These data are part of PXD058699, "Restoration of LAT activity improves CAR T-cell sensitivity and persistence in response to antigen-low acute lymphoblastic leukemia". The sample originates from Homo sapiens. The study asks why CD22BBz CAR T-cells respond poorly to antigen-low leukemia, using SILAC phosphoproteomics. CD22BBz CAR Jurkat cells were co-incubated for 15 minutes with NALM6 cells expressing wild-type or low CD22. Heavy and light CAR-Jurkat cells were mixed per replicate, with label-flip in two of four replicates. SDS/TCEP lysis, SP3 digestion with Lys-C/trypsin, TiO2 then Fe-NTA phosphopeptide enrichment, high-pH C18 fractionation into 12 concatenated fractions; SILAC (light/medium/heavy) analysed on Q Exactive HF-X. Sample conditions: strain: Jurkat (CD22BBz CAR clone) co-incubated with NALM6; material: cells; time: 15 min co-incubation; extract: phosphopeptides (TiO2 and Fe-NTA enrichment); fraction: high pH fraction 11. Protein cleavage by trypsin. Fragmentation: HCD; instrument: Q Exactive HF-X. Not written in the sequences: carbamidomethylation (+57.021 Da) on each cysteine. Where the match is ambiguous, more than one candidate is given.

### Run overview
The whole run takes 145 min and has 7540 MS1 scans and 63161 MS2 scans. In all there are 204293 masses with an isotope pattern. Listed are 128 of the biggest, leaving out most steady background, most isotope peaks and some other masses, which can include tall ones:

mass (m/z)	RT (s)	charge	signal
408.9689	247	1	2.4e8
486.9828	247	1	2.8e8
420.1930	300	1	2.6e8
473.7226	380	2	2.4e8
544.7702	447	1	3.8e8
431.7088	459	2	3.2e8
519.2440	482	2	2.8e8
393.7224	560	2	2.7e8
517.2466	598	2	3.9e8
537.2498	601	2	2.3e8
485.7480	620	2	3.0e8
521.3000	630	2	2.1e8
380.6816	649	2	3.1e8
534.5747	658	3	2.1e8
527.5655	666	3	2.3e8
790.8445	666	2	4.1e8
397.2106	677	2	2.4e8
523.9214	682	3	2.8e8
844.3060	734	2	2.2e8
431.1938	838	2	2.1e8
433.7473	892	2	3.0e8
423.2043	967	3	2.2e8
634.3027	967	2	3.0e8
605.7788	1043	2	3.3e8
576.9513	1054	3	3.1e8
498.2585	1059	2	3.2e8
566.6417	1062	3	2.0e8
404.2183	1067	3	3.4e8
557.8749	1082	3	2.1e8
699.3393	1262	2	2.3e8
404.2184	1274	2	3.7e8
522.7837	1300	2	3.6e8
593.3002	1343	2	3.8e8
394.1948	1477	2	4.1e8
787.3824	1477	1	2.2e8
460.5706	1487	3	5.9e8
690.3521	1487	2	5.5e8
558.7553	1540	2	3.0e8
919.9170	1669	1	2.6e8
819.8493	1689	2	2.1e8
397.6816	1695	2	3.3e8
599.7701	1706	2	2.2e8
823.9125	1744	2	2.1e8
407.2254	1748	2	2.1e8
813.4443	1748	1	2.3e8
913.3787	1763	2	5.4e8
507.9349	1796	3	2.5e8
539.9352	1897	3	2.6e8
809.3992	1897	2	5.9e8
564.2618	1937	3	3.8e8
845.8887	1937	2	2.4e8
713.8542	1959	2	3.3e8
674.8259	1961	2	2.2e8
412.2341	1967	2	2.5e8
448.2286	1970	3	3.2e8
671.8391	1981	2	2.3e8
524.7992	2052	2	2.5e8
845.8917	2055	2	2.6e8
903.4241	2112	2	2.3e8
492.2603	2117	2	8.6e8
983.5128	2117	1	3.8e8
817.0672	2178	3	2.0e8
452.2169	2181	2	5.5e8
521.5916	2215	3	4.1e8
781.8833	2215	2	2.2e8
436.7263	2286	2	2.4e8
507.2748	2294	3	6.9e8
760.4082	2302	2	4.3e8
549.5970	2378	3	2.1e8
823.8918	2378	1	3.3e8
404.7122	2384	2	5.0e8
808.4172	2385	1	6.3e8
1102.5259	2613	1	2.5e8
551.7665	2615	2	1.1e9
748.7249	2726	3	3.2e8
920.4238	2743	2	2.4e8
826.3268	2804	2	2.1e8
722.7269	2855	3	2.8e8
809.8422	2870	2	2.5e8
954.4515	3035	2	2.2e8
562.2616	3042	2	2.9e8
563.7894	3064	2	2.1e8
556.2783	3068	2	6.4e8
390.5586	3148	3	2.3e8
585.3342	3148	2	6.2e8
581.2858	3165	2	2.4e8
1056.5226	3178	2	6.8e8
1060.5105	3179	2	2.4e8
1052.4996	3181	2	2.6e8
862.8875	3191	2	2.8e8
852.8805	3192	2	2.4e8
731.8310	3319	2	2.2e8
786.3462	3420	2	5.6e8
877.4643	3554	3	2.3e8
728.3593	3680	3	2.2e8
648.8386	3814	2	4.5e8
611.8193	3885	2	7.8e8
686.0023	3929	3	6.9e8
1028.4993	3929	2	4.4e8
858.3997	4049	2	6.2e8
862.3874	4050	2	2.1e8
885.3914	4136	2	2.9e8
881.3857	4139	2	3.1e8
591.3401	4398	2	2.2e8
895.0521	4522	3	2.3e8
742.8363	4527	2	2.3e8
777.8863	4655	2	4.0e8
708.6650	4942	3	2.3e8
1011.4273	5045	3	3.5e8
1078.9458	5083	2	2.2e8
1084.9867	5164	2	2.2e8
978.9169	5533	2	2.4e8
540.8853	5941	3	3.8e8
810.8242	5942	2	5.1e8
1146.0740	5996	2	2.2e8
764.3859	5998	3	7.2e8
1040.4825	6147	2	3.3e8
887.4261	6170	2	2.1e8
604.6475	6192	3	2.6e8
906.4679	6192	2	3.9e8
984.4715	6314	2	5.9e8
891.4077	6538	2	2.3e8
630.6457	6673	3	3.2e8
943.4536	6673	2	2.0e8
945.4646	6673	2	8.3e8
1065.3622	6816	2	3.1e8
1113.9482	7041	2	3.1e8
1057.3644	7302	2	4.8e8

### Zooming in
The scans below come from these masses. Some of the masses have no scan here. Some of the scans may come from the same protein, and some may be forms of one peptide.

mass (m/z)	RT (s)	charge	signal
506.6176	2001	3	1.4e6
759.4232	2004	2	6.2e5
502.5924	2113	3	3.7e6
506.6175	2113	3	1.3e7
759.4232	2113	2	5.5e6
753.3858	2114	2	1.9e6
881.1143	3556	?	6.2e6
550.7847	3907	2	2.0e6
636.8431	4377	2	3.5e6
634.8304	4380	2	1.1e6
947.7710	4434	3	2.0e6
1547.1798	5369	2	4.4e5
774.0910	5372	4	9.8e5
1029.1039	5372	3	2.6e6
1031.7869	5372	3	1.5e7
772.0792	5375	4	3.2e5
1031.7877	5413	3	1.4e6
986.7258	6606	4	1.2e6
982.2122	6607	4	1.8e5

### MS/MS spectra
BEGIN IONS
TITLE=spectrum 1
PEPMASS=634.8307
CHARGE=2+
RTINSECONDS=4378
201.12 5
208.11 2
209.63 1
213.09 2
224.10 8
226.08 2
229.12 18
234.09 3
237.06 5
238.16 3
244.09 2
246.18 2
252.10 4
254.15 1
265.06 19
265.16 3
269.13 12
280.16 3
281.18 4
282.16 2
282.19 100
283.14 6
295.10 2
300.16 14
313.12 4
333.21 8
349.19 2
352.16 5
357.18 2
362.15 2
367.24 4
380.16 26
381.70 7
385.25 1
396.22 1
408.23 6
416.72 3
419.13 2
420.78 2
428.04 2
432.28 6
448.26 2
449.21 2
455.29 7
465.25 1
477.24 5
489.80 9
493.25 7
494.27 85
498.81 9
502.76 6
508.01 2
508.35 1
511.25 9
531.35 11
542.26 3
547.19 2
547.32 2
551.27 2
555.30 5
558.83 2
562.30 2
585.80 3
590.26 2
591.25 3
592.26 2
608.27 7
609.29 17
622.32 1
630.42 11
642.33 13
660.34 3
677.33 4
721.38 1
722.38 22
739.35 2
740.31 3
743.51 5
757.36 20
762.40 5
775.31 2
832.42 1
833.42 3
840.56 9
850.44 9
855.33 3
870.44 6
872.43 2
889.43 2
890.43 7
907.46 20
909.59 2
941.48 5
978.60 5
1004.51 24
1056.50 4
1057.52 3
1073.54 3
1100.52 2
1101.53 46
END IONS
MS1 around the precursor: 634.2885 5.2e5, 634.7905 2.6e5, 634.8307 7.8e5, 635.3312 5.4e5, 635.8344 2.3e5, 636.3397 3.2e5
Ranking:
* SSSS[Phospho]PLVVVSVK | fairly confident
Peak identities: 531.35 = y5, 630.42 = y6, 840.56 = y8, 498.81 = y10-H3PO4^2, 333.21 = y3, 455.29 = y9-H3PO4^2, 432.28 = y4, 743.51 = y7, 420.78 = y8^2, 244.09 = b3-H2O, 246.18 = y2

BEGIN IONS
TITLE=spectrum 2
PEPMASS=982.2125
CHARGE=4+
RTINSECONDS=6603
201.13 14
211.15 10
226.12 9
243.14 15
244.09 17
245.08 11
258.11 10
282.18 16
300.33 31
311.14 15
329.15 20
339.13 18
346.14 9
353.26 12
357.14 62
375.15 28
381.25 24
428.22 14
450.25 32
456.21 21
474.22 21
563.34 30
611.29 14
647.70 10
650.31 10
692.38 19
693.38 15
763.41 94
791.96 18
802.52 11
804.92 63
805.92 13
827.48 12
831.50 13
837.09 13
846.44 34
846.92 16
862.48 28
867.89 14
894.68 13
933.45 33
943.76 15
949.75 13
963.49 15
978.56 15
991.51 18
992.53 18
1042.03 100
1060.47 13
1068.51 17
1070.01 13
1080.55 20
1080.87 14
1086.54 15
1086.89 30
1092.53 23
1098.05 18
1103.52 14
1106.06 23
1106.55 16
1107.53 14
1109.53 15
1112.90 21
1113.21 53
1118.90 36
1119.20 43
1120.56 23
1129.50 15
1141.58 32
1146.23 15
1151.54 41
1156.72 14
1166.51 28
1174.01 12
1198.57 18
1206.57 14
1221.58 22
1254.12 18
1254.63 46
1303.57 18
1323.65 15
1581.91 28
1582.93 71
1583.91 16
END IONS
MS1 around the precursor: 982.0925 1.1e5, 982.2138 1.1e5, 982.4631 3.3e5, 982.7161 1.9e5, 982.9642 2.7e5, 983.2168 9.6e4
Ranking:
* ESSAVPARS[Phospho]LSSS[Phospho]PQAQPPRPAELSDEEVAELFQR | doubtful
* ESSAVPARSLS[Phospho]SS[Phospho]PQAQPPRPAELSDEEVAELFQR | doubtful
* ESSAVPARSLSS[Phospho]S[Phospho]PQAQPPRPAELSDEEVAELFQR | doubtful
* ESSAVPARS[Phospho]LS[Phospho]SSPQAQPPRPAELSDEEVAELFQR | doubtful
Peak identities for the first candidate: 1042.03 = y18^2, 763.41 = y6, 357.14 = b4-H2O, 1254.63 = y22^2+i, 1119.20 = y29^3, 1151.54 = y30^3, 450.25 = y3, 1141.58 = y20^2, 563.34 = y4, 375.15 = b4, 862.48 = y7, 1120.56 = y9, 1106.06 = y19^2, 474.22 = b5, 456.21 = b5-H2O, 692.38 = y5, 991.51 = y8, 1254.12 = y22^2, 1103.52 = y9-NH3, 1060.47 = b10-H2O

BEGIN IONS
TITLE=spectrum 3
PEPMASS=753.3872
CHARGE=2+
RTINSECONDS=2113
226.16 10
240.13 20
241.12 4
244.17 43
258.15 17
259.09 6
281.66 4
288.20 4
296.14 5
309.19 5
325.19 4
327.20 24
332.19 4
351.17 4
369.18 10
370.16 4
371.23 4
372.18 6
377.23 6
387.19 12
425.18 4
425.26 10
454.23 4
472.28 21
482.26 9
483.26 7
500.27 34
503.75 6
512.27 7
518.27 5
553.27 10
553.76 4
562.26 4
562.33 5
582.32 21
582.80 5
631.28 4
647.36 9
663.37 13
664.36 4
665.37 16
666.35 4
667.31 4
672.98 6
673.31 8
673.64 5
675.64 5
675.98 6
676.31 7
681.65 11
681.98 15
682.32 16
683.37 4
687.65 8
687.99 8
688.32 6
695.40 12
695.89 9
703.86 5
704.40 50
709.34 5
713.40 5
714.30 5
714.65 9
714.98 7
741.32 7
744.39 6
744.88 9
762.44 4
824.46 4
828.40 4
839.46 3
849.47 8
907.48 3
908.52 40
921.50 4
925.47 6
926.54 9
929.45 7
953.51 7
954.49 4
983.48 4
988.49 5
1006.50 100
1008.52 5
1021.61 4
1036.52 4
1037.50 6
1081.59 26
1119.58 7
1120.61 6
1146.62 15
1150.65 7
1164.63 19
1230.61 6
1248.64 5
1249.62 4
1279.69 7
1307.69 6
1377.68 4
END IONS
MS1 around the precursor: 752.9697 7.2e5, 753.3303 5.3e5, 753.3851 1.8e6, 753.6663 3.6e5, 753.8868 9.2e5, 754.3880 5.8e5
Ranking:
* KEEIPVQEKT[Phospho]PK | confident
Peak identities: 1006.50 = y8, 704.40 = precursor-H3PO4^2, 244.17 = y2, 908.52 = y8-H3PO4, 500.27 = b4, 1081.59 = b9, 327.20 = y3-H3PO4, 582.32 = int(PVQEK), 472.28 = a4, 240.13 = b2-H2O, 1164.63 = b10-H3PO4, 258.15 = b2, 682.32 = y5, 387.19 = b3, 226.16 = y2-H2O, 369.18 = b3-H2O, 553.27 = y4, 482.26 = b4-H2O, 744.88 = precursor-NH3^2, 1150.65 = y10-H3PO4, 1119.58 = y9, 1279.69 = y11-H3PO4, 953.51 = b8, 259.09 = int(EE), 744.39 = precursor-H2O^2, 503.75 = y8^2, 372.18 = int(EEI), 1230.61 = y10-H2O, 1248.64 = y10, 988.49 = y8-H2O, 1377.68 = y11, 1021.61 = y9-H3PO4, 824.46 = b7, 370.16 = b3-NH3, 425.18 = y3, 241.12 = b2-NH3, 454.23 = int(PVQE), 325.19 = int(PVQ)

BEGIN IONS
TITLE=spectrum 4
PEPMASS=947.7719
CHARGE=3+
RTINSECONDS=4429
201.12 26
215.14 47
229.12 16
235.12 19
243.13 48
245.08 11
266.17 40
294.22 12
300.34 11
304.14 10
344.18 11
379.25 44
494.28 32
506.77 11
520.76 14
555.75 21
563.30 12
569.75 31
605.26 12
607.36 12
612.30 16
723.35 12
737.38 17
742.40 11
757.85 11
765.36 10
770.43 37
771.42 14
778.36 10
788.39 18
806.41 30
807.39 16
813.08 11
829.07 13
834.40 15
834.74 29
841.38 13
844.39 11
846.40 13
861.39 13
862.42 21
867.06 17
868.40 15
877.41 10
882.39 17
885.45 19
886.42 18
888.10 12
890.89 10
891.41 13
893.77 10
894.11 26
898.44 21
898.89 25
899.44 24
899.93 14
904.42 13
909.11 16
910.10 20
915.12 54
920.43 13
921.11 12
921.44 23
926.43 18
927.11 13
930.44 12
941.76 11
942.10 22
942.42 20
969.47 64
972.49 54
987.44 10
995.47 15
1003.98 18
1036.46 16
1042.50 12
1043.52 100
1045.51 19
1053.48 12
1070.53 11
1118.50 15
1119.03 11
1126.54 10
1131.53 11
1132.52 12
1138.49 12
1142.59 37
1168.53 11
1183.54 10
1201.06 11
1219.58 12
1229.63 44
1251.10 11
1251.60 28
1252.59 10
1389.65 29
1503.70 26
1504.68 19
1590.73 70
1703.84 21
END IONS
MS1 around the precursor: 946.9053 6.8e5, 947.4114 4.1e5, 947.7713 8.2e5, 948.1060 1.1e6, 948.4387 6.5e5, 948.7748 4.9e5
Ranking:
* IETM[Oxidation]NK[Label:2H(4)]S[Phospho]PHISNCSVASDYLDLDK[Label:2H(4)] | confident
Peak identities: 1043.52 = y9, 1590.73 = y14, 969.47 = y17^2, 972.49 = y8, 915.12 = precursor-H3PO4^3, 243.13 = b2, 215.14 = a2, 1229.63 = y11, 379.25 = y3, 266.17 = y2, 1142.59 = y10, 770.43 = y6, 494.28 = y4, 569.75 = b9^2, 806.41 = b7-H3PO4, 1389.65 = y12, 1251.60 = y22-H3PO4^2+i, 1503.70 = y13, 201.12 = int(IS), 942.10 = precursor-NH3^3, 885.45 = y7, 235.12 = int(PH), 1003.98 = y18-H3PO4^2, 926.43 = precursor-CH4SO^3, 886.42 = b16-H3PO4^2, 737.38 = b6, 867.06 = y22^3, 1036.46 = b18^2, 229.12 = int(LD), 520.76 = b9-H3PO4^2, 607.36 = y5, 1138.49 = b9, 605.26 = b5, 1119.03 = y19^2, 757.85 = b13-H3PO4^2, 941.76 = precursor-H2O^3, 344.18 = b3, 1251.10 = y22-H3PO4^2, 890.89 = b15-H2O^2

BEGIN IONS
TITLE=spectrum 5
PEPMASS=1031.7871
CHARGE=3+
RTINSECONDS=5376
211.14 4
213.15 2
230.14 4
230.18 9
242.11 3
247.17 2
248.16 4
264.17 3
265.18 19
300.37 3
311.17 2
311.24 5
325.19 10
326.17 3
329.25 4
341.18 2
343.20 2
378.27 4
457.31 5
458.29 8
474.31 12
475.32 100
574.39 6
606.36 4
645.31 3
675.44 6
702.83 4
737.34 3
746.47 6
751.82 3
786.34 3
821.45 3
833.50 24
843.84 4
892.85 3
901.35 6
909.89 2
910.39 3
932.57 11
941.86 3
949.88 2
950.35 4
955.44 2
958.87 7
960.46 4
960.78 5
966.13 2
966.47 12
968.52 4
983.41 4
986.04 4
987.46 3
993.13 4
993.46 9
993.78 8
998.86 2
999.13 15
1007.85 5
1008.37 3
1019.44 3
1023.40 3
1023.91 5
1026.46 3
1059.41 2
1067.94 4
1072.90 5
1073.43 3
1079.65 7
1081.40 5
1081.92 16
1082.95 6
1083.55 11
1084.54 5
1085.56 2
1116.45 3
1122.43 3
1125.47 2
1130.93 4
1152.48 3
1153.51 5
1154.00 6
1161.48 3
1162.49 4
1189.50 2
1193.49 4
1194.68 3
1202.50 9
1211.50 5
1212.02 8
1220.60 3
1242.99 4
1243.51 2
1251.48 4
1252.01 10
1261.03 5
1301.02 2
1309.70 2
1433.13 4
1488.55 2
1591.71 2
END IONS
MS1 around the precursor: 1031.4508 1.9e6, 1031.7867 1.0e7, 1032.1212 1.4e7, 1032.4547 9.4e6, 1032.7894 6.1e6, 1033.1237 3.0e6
Ranking:
* K[Label:2H(4)]PVNYSQFDHS[Phospho]DS[Phospho]DDDFVSATVPLNK[Label:2H(4)] | confident
Peak identities: 475.32 = y4, 833.50 = y8, 265.18 = y2, 1081.92 = b18-H3PO4^2, 999.13 = precursor-H3PO4^3, 932.57 = y9, 1083.55 = b9, 325.19 = int(PLN), 230.18 = b2, 458.29 = y4-NH3, 1079.65 = y10, 958.87 = b16-H3PO4^2, 574.39 = y5, 901.35 = b15-H3PO4^2, 675.44 = y6, 746.47 = y7, 1081.40 = b17^2, 457.31 = y4-H2O, 311.24 = b3-H2O, 1211.50 = b21-H3PO4^2, 1261.03 = b22-H3PO4^2, 1007.85 = b16^2, 606.36 = b5, 248.16 = y2-NH3, 702.83 = b12-H3PO4^2, 968.52 = b8, 1251.48 = b21-H2O^2, 843.84 = b14-H3PO4^2, 950.35 = b15^2, 329.25 = b3, 211.14 = int(PL), 378.27 = y3, 1130.93 = b18^2, 786.34 = b13-H3PO4^2, 751.82 = b12^2, 1220.60 = b10, 821.45 = b7, 892.85 = b14^2, 1194.68 = y11, 1122.43 = b18-NH3^2, 645.31 = b11-H3PO4^2, 247.17 = y2-H2O, 1309.70 = y12, 1591.71 = y14, 213.15 = b2-NH3, 998.86 = b16-H2O^2, 1125.47 = b19-H3PO4^2, 311.17 = int(PVN), 1301.02 = b22-H2O^2

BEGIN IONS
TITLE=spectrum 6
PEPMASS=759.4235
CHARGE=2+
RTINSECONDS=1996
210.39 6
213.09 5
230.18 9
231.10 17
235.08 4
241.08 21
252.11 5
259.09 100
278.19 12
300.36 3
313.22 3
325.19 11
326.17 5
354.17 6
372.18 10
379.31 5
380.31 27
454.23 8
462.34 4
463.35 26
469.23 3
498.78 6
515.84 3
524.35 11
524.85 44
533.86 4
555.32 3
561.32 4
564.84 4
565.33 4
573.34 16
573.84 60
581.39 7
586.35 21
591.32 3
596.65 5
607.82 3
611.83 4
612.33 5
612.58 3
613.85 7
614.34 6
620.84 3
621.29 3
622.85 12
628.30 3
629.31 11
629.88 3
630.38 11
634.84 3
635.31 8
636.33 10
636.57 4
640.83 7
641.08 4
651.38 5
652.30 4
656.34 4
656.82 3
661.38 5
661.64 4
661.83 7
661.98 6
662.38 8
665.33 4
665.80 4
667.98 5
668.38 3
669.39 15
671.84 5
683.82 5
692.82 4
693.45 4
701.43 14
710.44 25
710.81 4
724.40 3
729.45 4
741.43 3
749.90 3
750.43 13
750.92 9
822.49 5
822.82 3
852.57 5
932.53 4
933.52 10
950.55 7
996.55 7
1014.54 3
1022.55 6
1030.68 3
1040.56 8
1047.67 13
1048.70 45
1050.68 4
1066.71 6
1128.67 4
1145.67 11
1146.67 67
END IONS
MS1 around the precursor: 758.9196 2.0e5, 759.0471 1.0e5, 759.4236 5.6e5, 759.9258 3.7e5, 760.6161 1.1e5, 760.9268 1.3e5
Ranking:
* EEIPVQEK[Label:2H(4)]T[Phospho]PK[Label:2H(4)]K[Label:2H(4)] | confident
Peak identities: 259.09 = b2, 1146.67 = y9, 573.84 = y9^2, 1048.70 = y9-H3PO4, 524.85 = y9-H3PO4^2, 380.31 = y3, 463.35 = y4-H3PO4, 710.44 = precursor-H3PO4^2, 241.08 = b2-H2O, 586.35 = int(PVQEK[Label:2H(4)]), 231.10 = a2, 750.43 = precursor-H2O^2, 630.38 = y10^2, 325.19 = int(PVQ), 372.18 = b3, 933.52 = y7-NH3, 750.92 = precursor-NH3^2, 230.18 = int(PK[Label:2H(4)]), 454.23 = int(PVQE), 1040.56 = b9-H3PO4, 950.55 = y7, 581.39 = y10-H3PO4^2, 354.17 = b3-H2O, 822.49 = y6, 852.57 = y7-H3PO4, 693.45 = y5, 564.84 = y9-H2O^2, 932.53 = y7-H2O, 1128.67 = y9-H2O, 561.32 = y4, 469.23 = b4

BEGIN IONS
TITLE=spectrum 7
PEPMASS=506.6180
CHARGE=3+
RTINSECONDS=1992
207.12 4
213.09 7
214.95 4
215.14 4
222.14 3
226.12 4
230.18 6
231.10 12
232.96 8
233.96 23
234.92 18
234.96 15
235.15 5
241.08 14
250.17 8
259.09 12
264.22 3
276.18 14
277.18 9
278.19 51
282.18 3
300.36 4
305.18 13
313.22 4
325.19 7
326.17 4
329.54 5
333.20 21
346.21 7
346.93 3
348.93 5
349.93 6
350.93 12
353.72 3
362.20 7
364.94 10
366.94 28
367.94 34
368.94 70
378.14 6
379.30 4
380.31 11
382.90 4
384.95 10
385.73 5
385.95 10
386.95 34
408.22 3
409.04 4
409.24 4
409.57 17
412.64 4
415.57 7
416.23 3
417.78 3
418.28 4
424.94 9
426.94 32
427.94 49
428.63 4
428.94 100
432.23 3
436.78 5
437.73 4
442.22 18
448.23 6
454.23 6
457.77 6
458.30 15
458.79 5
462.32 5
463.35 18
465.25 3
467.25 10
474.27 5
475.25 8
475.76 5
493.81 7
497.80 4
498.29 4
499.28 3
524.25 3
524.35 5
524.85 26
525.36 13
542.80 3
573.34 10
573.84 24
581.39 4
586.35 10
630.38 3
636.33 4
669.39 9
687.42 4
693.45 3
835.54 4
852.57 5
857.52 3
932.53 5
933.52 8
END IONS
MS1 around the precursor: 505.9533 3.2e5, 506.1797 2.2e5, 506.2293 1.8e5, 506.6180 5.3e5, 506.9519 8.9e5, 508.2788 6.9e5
Same neutral mass as scan 6, at another charge and at about the same time. Recurring here: that scan's b2, y3, y5, y9^2 and y10^2.
Ranking:
* EEIPVQEK[Label:2H(4)]T[Phospho]PK[Label:2H(4)]K[Label:2H(4)] | leaning
Peak identities: 524.85 = y9-H3PO4^2, 573.84 = y9^2, 463.35 = y4-H3PO4, 241.08 = b2-H2O, 231.10 = a2, 259.09 = b2, 380.31 = y3, 933.52 = y7-NH3, 932.53 = y7-H2O, 852.57 = y7-H3PO4, 382.90 = y9^3, 581.39 = y10-H3PO4^2, 630.38 = y10^2, 693.45 = y5

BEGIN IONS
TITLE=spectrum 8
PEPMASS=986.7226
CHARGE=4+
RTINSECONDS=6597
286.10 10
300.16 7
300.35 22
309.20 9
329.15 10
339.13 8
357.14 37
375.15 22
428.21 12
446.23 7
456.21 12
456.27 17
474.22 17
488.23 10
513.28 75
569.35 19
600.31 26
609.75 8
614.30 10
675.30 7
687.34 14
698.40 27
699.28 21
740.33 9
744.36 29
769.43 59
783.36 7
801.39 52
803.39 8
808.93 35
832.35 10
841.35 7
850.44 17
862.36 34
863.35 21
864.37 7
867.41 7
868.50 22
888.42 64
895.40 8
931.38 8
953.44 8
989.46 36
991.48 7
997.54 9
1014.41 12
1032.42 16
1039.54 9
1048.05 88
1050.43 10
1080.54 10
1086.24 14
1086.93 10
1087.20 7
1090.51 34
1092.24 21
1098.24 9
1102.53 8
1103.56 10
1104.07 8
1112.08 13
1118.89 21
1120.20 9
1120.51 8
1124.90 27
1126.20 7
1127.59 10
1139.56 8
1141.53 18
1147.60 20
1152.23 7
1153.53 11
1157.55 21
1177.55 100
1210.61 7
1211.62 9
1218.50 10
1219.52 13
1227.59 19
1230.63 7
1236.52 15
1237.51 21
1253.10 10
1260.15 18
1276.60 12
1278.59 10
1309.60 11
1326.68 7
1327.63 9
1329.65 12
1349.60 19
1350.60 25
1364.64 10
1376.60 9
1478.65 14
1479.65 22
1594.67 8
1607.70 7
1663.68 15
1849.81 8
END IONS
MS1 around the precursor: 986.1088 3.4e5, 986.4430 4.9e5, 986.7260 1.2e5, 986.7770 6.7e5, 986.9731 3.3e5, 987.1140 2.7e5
Ranking:
* ESSAVPAR[Label:13C(6)]S[Phospho]LSSS[Phospho]PQAQPPR[Label:13C(6)]PAELSDEEVAELFQR[Label:13C(6)] | tentative
* ESSAVPAR[Label:13C(6)]SLS[Phospho]SS[Phospho]PQAQPPR[Label:13C(6)]PAELSDEEVAELFQR[Label:13C(6)] | doubtful
* ESSAVPAR[Label:13C(6)]S[Phospho]LS[Phospho]SSPQAQPPR[Label:13C(6)]PAELSDEEVAELFQR[Label:13C(6)] | doubtful
* ESSAVPAR[Label:13C(6)]SLSS[Phospho]S[Phospho]PQAQPPR[Label:13C(6)]PAELSDEEVAELFQR[Label:13C(6)] | doubtful
Peak identities for the first candidate: 1048.05 = y18^2, 769.43 = y6, 357.14 = b4-H2O, 698.40 = y5, 868.50 = y7, 375.15 = b4, 1157.55 = y30^3, 1147.60 = y20^2, 569.35 = y4, 1260.15 = y22^2, 474.22 = b5, 456.27 = y3, 1112.08 = y19^2, 456.21 = b5-H2O, 1153.53 = b11-H2O, 1103.56 = y19-NH3^2, 286.10 = b3-H2O, 1039.54 = y18-NH3^2, 309.20 = y2, 1211.62 = y21^2, 997.54 = y8, 1849.81 = b17, 300.16 = int(EVA), 446.23 = a5

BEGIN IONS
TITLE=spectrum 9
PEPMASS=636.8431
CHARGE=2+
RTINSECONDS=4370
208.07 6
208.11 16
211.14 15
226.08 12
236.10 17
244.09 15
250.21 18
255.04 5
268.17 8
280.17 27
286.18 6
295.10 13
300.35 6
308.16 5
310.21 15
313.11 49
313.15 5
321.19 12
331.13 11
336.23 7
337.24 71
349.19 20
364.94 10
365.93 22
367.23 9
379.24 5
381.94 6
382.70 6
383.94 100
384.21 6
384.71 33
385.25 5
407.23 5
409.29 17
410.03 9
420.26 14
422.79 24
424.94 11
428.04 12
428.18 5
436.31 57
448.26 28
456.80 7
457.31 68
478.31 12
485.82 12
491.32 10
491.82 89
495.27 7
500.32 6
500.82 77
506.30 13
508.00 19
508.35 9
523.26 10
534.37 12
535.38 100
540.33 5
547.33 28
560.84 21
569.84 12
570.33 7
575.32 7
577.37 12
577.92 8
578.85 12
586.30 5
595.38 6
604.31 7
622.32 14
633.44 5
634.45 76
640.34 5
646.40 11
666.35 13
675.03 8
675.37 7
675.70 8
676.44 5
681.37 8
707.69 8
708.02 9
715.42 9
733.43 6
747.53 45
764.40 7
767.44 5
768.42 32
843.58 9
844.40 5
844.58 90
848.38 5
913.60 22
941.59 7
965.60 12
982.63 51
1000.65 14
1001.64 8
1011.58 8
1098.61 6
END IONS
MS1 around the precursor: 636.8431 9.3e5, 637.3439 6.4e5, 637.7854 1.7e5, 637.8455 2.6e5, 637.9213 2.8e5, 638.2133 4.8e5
Relative to scan 1, the neutral mass is about 4.02 Da heavier. Moved by the same mass: that scan's y2 to 250.21, y3 to 337.24, y4 to 436.31, y5 to 535.38, y6 to 634.45.
Ranking:
* SSSS[Phospho]PLVVVSVK[Label:2H(4)] | confident
Peak identities: 535.38 = y5, 844.58 = y8, 500.82 = y10-H3PO4^2, 634.45 = y6, 337.24 = y3, 457.31 = y9-H3PO4^2, 436.31 = y4, 747.53 = y7, 422.79 = y8^2, 913.60 = y9-H3PO4, 250.21 = y2, 244.09 = b3-H2O, 310.21 = int(PLV), 331.13 = b4-H3PO4, 508.35 = int(PLVVV), 268.17 = int(VVS-H2O), 1011.58 = y9, 286.18 = int(VVS), 1098.61 = y10, 595.38 = int(PLVVVS), 428.18 = b5-H3PO4, 640.34 = b7-H3PO4, 385.25 = int(VVVS)

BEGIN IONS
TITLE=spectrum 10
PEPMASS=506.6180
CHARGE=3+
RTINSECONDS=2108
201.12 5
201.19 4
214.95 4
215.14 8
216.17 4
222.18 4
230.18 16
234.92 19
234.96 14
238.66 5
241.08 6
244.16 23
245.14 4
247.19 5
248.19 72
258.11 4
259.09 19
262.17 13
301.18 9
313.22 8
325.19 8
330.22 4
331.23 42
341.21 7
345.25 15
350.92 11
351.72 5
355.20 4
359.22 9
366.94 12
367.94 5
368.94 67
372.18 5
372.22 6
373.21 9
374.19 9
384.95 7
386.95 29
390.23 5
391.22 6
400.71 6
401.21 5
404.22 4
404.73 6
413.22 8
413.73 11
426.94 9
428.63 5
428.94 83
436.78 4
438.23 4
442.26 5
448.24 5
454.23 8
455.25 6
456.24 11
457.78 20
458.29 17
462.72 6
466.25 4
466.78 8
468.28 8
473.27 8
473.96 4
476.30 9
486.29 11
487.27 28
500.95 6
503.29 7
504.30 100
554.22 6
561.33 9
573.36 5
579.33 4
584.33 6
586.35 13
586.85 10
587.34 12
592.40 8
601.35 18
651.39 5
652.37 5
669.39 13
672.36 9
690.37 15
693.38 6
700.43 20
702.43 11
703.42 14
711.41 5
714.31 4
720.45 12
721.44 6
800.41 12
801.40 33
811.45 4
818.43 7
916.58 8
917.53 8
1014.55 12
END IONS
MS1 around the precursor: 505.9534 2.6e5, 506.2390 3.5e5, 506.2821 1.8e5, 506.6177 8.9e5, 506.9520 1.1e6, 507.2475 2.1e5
Ranking:
* K[Label:2H(4)]EEIPVQEK[Label:2H(4)]T[Phospho]PK[Label:2H(4)] | confident
Peak identities: 504.30 = b4, 248.19 = y2, 331.23 = y3-H3PO4, 801.40 = y6-NH3, 487.27 = b4-NH3, 244.16 = b2-H2O, 700.43 = b6, 259.09 = int(EE), 601.35 = b5, 230.18 = y2-H2O, 690.37 = y5, 586.35 = int(PVQEK[Label:2H(4)]), 262.17 = b2, 1014.55 = y8, 720.45 = y6-H3PO4, 587.34 = b10-H3PO4^2+i, 800.41 = y6-H2O, 486.29 = b4-H2O, 586.85 = b10-H3PO4^2, 374.19 = b3-NH3, 476.30 = a4, 561.33 = y4, 301.18 = b5^2, 373.21 = b3-H2O, 672.36 = y5-H2O, 592.40 = y5-H3PO4, 916.58 = y8-H3PO4, 325.19 = int(PVQ), 454.23 = int(PVQE), 818.43 = y6, 500.95 = precursor-NH3^3, 400.71 = y6-H2O^2, 584.33 = b5-NH3, 391.22 = b3, 372.22 = int(QEK[Label:2H(4)]-H2O), 241.08 = int(EE-H2O), 573.36 = a5, 401.21 = y6-NH3^2, 390.23 = int(QEK[Label:2H(4)]), 372.18 = int(EEI), 258.11 = int(QE), 245.14 = b2-NH3, 811.45 = b7-NH3, 473.96 = precursor-H3PO4^3

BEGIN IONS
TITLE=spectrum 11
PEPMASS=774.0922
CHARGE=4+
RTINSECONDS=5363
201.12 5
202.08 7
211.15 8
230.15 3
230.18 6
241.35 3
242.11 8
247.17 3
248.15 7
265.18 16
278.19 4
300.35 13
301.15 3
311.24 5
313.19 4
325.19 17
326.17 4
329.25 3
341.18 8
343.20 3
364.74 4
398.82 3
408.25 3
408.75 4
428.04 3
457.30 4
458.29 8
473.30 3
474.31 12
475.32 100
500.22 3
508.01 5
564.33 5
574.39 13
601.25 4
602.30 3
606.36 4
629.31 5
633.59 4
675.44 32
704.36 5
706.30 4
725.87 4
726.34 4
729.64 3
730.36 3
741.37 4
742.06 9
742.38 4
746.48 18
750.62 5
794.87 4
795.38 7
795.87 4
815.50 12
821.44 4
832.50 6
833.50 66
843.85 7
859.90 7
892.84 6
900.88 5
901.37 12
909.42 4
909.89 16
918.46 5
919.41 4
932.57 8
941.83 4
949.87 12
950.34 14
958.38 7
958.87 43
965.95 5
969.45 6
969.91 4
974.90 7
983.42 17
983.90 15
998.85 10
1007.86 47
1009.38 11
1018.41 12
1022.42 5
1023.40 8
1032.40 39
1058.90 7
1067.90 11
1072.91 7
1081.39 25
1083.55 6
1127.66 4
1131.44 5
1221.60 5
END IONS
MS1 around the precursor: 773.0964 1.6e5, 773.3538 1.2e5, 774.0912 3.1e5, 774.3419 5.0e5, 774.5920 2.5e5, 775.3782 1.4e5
Same neutral mass as scan 5, in a different charge state and at about the same time. The peaks in common include scan 5's b17^2, y2, y4, y5, y6, y7, y8 and y9.
Ranking:
* K[Label:2H(4)]PVNYSQFDHS[Phospho]DS[Phospho]DDDFVSATVPLNK[Label:2H(4)] | leaning
* K[Label:2H(4)]PVNYS[Phospho]QFDHS[Phospho]DSDDDFVSATVPLNK[Label:2H(4)] | doubtful
* K[Label:2H(4)]PVNYS[Phospho]QFDHSDS[Phospho]DDDFVSATVPLNK[Label:2H(4)] | doubtful
Peak identities for the first candidate: 475.32 = y4, 833.50 = y8, 1007.86 = b16^2, 958.87 = b16-H3PO4^2, 1032.40 = b17-H3PO4^2, 675.44 = y6, 1081.39 = b17^2, 746.48 = y7, 325.19 = int(PLN), 265.18 = y2, 950.34 = b15^2, 574.39 = y5, 901.37 = b15-H3PO4^2, 815.50 = y8-H2O, 998.85 = b16-H2O^2, 932.57 = y9, 458.29 = y4-NH3, 211.15 = int(PL), 843.85 = b14-H3PO4^2, 248.15 = y2-NH3, 230.18 = b2, 892.84 = b14^2, 1083.55 = b9, 201.12 = int(TV), 311.24 = b3-H2O, 704.36 = y13-NH3^2, 941.83 = b15-NH3^2, 821.44 = b7, 364.74 = y7-H2O^2, 606.36 = b5, 247.17 = y2-H2O, 329.25 = b3, 408.25 = y8-H2O^2, 602.30 = b10-NH3^2

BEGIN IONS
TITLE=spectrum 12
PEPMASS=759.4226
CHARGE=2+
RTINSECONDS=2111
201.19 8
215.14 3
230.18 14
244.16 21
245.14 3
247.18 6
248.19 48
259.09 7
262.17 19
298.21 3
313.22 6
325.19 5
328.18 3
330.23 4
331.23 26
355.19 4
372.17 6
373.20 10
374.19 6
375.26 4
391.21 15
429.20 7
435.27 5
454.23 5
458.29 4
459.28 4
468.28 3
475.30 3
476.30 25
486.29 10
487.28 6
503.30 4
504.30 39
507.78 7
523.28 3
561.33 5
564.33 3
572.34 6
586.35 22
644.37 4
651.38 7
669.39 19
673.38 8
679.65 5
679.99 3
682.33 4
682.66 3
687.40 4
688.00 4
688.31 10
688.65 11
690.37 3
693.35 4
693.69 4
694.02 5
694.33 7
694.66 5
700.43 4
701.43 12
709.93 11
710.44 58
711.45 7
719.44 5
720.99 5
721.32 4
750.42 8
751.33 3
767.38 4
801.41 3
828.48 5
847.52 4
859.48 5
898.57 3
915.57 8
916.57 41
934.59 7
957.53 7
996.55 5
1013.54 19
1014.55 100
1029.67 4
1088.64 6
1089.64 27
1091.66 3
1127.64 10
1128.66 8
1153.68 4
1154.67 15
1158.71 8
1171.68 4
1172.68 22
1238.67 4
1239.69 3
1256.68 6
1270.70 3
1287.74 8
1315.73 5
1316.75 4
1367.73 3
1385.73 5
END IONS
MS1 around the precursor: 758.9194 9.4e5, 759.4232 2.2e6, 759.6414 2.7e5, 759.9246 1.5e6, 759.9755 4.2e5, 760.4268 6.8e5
The same neutral mass as scan 10, in a different charge state and at about the same time. Recurring here: that scan's b2, b3, b4, b6, y2, y4, y5 and y8.
Ranking:
* K[Label:2H(4)]EEIPVQEK[Label:2H(4)]T[Phospho]PK[Label:2H(4)] | confident
Peak identities: 1014.55 = y8, 710.44 = precursor-H3PO4^2, 248.19 = y2, 916.57 = y8-H3PO4, 504.30 = b4, 1089.64 = b9, 331.23 = y3-H3PO4, 476.30 = a4, 1172.68 = b10-H3PO4, 586.35 = int(PVQEK[Label:2H(4)]), 244.16 = b2-H2O, 262.17 = b2, 391.21 = b3, 230.18 = y2-H2O, 1127.64 = y9, 486.29 = b4-H2O, 373.20 = b3-H2O, 750.42 = precursor-H2O^2, 1158.71 = y10-H3PO4, 1287.74 = y11-H3PO4, 259.09 = int(EE), 957.53 = b8, 507.78 = y8^2, 429.20 = y3, 487.28 = b4-NH3, 374.19 = b3-NH3, 1256.68 = y10, 996.55 = y8-H2O, 454.23 = int(PVQE), 561.33 = y4, 828.48 = b7, 1385.73 = y11, 325.19 = int(PVQ), 700.43 = b6, 1238.67 = y10-H2O, 693.35 = y11^2, 644.37 = y11-H3PO4^2, 1029.67 = y9-H3PO4, 1367.73 = b11, 690.37 = y5, 245.14 = b2-NH3, 801.41 = y6-NH3, 564.33 = y9^2

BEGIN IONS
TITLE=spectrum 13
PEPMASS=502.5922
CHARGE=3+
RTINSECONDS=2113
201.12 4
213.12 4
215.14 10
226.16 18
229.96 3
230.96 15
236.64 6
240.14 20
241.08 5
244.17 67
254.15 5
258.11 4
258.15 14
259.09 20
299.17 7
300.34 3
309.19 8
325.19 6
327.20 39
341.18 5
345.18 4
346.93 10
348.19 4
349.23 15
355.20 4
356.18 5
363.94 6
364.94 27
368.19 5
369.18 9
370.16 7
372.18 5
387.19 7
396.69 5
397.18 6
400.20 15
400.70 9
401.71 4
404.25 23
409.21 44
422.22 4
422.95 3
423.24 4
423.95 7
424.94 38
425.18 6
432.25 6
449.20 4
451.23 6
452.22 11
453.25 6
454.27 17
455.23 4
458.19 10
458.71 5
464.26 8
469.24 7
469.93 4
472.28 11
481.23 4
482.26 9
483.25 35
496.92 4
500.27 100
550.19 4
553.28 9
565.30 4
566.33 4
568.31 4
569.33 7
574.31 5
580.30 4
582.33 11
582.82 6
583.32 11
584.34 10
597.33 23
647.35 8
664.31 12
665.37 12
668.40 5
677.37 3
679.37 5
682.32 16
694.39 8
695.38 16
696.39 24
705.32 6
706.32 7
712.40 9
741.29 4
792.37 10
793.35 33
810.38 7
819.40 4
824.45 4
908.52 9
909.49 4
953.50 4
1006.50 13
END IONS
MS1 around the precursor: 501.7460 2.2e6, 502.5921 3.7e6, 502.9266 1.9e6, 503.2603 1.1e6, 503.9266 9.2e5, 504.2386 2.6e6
The same neutral mass as scan 3, at another charge and at about the same time. The peaks in common include scan 3's b4, b7, b8, y2, y3, y4, y5 and y8.
Ranking:
* KEEIPVQEKT[Phospho]PK | confident
Peak identities: 500.27 = b4, 244.17 = y2, 327.20 = y3-H3PO4, 483.25 = b4-NH3, 793.35 = y6-NH3, 696.39 = b6, 597.33 = b5, 259.09 = int(EE), 240.14 = b2-H2O, 226.16 = y2-H2O, 682.32 = y5, 258.15 = b2, 1006.50 = y8, 664.31 = y5-H2O, 582.33 = int(PVQEK), 472.28 = a4, 792.37 = y6-H2O, 584.34 = y5-H3PO4, 712.40 = y6-H3PO4, 369.18 = b3-H2O, 553.28 = y4, 908.52 = y8-H3PO4, 482.26 = b4-H2O, 370.16 = b3-NH3, 387.19 = b3, 299.17 = b5^2, 810.38 = y6, 569.33 = a5, 325.19 = int(PVQ), 582.82 = b10-H3PO4^2, 425.18 = y3, 397.18 = y6-NH3^2, 668.40 = a6, 372.18 = int(EEI), 241.08 = int(EE-H2O), 396.69 = y6-H2O^2, 679.37 = b6-NH3, 469.93 = precursor-H3PO4^3, 580.30 = b5-NH3, 824.45 = b7, 496.92 = precursor-NH3^3, 953.50 = b8, 455.23 = y7^2

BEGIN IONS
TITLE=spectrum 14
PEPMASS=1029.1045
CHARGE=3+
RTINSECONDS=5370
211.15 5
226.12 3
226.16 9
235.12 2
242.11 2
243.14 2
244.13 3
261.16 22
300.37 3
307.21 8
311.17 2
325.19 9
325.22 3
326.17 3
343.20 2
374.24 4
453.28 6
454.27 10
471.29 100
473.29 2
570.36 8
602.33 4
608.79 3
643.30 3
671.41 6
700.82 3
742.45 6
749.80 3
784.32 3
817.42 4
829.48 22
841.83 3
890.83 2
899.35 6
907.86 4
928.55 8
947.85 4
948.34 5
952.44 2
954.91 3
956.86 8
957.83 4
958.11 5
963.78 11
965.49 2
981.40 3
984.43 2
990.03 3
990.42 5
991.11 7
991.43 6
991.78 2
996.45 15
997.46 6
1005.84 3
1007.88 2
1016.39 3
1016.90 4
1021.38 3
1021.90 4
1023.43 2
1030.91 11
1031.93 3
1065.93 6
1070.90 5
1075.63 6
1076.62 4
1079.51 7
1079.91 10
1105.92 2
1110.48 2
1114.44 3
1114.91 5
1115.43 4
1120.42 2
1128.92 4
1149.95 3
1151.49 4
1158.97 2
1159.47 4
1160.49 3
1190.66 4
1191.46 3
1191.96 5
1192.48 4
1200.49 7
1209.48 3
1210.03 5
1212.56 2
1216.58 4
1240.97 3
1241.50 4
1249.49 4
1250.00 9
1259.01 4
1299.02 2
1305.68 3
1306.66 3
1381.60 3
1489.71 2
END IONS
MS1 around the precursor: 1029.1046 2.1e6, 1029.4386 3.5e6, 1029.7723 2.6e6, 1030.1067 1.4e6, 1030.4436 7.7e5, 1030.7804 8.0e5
Ranking:
* KPVNYSQFDHS[Phospho]DS[Phospho]DDDFVSATVPLNK | confident
Peak identities: 471.29 = y4, 829.48 = y8, 261.16 = y2, 996.45 = precursor-H3PO4^3, 1079.91 = b18-H3PO4^2, 454.27 = y4-NH3, 325.19 = int(PLN), 226.16 = b2, 570.36 = y5, 928.55 = y9, 956.86 = b16-H3PO4^2, 307.21 = b3-H2O, 1079.51 = b9, 742.45 = y7, 899.35 = b15-H3PO4^2, 671.41 = y6, 453.28 = y4-H2O, 1075.63 = y10, 948.34 = b15^2, 211.15 = int(PL), 1128.92 = b18^2, 817.42 = b7, 602.33 = b5, 1159.47 = b20-H3PO4^2+i, 1190.66 = y11, 1259.01 = b22-H3PO4^2, 1216.58 = b10, 374.24 = y3, 1005.84 = b16^2, 1381.60 = y24-H3PO4^2, 244.13 = y2-NH3, 643.30 = b11-H3PO4^2, 954.91 = y17-H3PO4^2, 841.83 = b14-H3PO4^2, 1209.48 = b21-H3PO4^2, 608.79 = b10^2, 325.22 = b3, 749.80 = b12^2, 784.32 = b13-H3PO4^2, 1305.68 = y12, 700.82 = b12-H3PO4^2, 1158.97 = b20-H3PO4^2, 311.17 = int(PVN), 243.14 = y2-H2O, 890.83 = b14^2, 1023.43 = precursor-NH3^3, 1489.71 = y14-H3PO4, 1299.02 = b22-H2O^2

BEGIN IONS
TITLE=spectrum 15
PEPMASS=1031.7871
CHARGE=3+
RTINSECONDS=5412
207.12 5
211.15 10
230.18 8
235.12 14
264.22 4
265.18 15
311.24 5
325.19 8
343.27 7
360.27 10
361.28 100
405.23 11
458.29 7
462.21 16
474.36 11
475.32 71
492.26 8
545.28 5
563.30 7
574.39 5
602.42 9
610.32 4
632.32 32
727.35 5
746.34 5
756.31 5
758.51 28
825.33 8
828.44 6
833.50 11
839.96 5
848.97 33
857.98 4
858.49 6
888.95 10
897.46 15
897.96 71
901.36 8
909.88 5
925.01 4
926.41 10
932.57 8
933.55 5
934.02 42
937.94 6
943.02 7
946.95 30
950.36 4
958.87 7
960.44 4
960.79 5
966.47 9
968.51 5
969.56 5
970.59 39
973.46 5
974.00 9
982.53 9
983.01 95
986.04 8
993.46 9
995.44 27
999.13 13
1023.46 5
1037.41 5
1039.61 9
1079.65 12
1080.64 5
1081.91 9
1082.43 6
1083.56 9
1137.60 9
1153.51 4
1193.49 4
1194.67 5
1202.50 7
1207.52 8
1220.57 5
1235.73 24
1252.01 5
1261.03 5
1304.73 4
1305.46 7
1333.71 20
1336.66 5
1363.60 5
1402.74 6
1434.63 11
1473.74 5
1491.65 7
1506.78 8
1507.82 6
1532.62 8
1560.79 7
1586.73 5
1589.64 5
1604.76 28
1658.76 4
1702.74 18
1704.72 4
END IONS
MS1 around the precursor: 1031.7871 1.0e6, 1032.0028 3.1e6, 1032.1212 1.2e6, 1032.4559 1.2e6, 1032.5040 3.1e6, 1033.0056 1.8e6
The same precursor as scan 5. Shared peaks include that scan's b8, y2, y4, y5, y8, y9, y10 and y11.
Ranking:
* K[Label:2H(4)]PVNYSQFDHS[Phospho]DS[Phospho]DDDFVSATVPLNK[Label:2H(4)] | leaning
Peak identities: 475.32 = y4, 265.18 = y2, 999.13 = precursor-H3PO4^3, 1079.65 = y10, 833.50 = y8, 932.57 = y9, 901.36 = b15-H3PO4^2, 230.18 = b2, 958.87 = b16-H3PO4^2, 458.29 = y4-NH3, 1261.03 = b22-H3PO4^2, 1194.67 = y11, 574.39 = y5, 968.51 = b8, 311.24 = b3-H2O

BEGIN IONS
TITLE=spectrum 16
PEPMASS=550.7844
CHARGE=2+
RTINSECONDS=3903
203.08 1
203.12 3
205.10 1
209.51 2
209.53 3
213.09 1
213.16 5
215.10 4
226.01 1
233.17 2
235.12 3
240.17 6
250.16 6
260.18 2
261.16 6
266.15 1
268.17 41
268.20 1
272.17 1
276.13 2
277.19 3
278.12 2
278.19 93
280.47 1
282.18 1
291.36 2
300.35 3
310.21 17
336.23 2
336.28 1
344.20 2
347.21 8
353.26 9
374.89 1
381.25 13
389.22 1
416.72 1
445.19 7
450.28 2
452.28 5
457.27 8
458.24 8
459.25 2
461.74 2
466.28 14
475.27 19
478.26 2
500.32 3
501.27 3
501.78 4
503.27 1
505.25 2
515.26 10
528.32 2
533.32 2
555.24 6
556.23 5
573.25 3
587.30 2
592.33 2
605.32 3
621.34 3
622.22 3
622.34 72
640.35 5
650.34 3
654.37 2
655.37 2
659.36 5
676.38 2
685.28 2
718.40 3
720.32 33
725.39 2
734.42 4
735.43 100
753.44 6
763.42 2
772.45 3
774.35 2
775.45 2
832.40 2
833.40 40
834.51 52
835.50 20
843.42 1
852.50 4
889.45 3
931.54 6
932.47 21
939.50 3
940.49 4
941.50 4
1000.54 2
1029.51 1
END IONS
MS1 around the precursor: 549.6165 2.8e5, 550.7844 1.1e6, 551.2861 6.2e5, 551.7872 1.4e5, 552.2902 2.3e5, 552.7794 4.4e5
Ranking:
* APVLFQS[Phospho]PR[Label:13C(6)] | confident
Peak identities: 735.43 = y6-H3PO4, 278.19 = y2, 622.34 = y5-H3PO4, 268.17 = b3, 833.40 = y6, 720.32 = y5, 932.47 = y7, 475.27 = y4-H3PO4, 310.21 = int(PVL), 466.28 = y8-H3PO4^2, 381.25 = b4, 515.26 = y8^2, 353.26 = a4, 347.21 = y3-H3PO4, 445.19 = y3, 250.16 = b3-H2O, 261.16 = y2-NH3, 240.17 = a3, 931.54 = y8-H3PO4, 555.24 = y4-H2O, 213.16 = int(VL), 556.23 = y4-NH3, 500.32 = a5, 573.25 = y4, 528.32 = b5, 725.39 = b7-H3PO4, 276.13 = int(FQ), 260.18 = y2-H2O, 1029.51 = y8

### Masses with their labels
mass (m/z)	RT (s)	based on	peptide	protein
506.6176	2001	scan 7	EEIPVQEK[Label:2H(4)]T[Phospho]PK[Label:2H(4)]K[Label:2H(4)] (uncertain)	RAD51AP1, if the peptide is right
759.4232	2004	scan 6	EEIPVQEK[Label:2H(4)]T[Phospho]PK[Label:2H(4)]K[Label:2H(4)]	RAD51AP1
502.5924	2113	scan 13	KEEIPVQEKT[Phospho]PK	RAD51AP1
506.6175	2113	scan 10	K[Label:2H(4)]EEIPVQEK[Label:2H(4)]T[Phospho]PK[Label:2H(4)]	RAD51AP1
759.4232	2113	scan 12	K[Label:2H(4)]EEIPVQEK[Label:2H(4)]T[Phospho]PK[Label:2H(4)]	RAD51AP1
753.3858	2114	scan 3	KEEIPVQEKT[Phospho]PK	RAD51AP1
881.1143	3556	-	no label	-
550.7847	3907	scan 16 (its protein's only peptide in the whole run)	APVLFQS[Phospho]PR[Label:13C(6)]	ZSCAN29 (rests on one peptide)
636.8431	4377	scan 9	SSSS[Phospho]PLVVVSVK[Label:2H(4)]	RAD51AP1
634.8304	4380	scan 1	SSSS[Phospho]PLVVVSVK	RAD51AP1
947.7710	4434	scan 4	IETM[Oxidation]NK[Label:2H(4)]S[Phospho]PHISNCSVASDYLDLDK[Label:2H(4)]	RAD51AP1
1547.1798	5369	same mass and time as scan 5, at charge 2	K[Label:2H(4)]PVNYSQFDHS[Phospho]DS[Phospho]DDDFVSATVPLNK[Label:2H(4)]	RAD51AP1
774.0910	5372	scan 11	K[Label:2H(4)]PVNYSQFDHS[Phospho]DS[Phospho]DDDFVSATVPLNK[Label:2H(4)] (site uncertain)	RAD51AP1
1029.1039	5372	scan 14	KPVNYSQFDHS[Phospho]DS[Phospho]DDDFVSATVPLNK	RAD51AP1
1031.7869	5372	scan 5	K[Label:2H(4)]PVNYSQFDHS[Phospho]DS[Phospho]DDDFVSATVPLNK[Label:2H(4)]	RAD51AP1
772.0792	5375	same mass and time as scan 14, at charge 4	KPVNYSQFDHS[Phospho]DS[Phospho]DDDFVSATVPLNK	RAD51AP1
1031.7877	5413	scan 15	K[Label:2H(4)]PVNYSQFDHS[Phospho]DS[Phospho]DDDFVSATVPLNK[Label:2H(4)] (uncertain)	RAD51AP1, if the peptide is right
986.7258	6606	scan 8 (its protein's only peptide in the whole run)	ESSAVPAR[Label:13C(6)]S[Phospho]LSSS[Phospho]PQAQPPR[Label:13C(6)]PAELSDEEVAELFQR[Label:13C(6)] (only a guess)	GRIPAP1, if the peptide is right (rests on one peptide)
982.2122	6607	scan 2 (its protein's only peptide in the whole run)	ESSAVPARS[Phospho]LSSS[Phospho]PQAQPPRPAELSDEEVAELFQR (only a guess)	GRIPAP1, if the peptide is right (rests on one peptide)

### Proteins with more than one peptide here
- Scans 1, 3, 4, 5, 6, 9, 10, 11, 12, 13 and 14: 5 peptides of RAD51-associated protein 1 (RAD51AP1, Q96B01). These scans cover residues 9-34, 57-69, 133-156 and 315-326 of its 352 residues. Scans 7 and 15 may belong here too.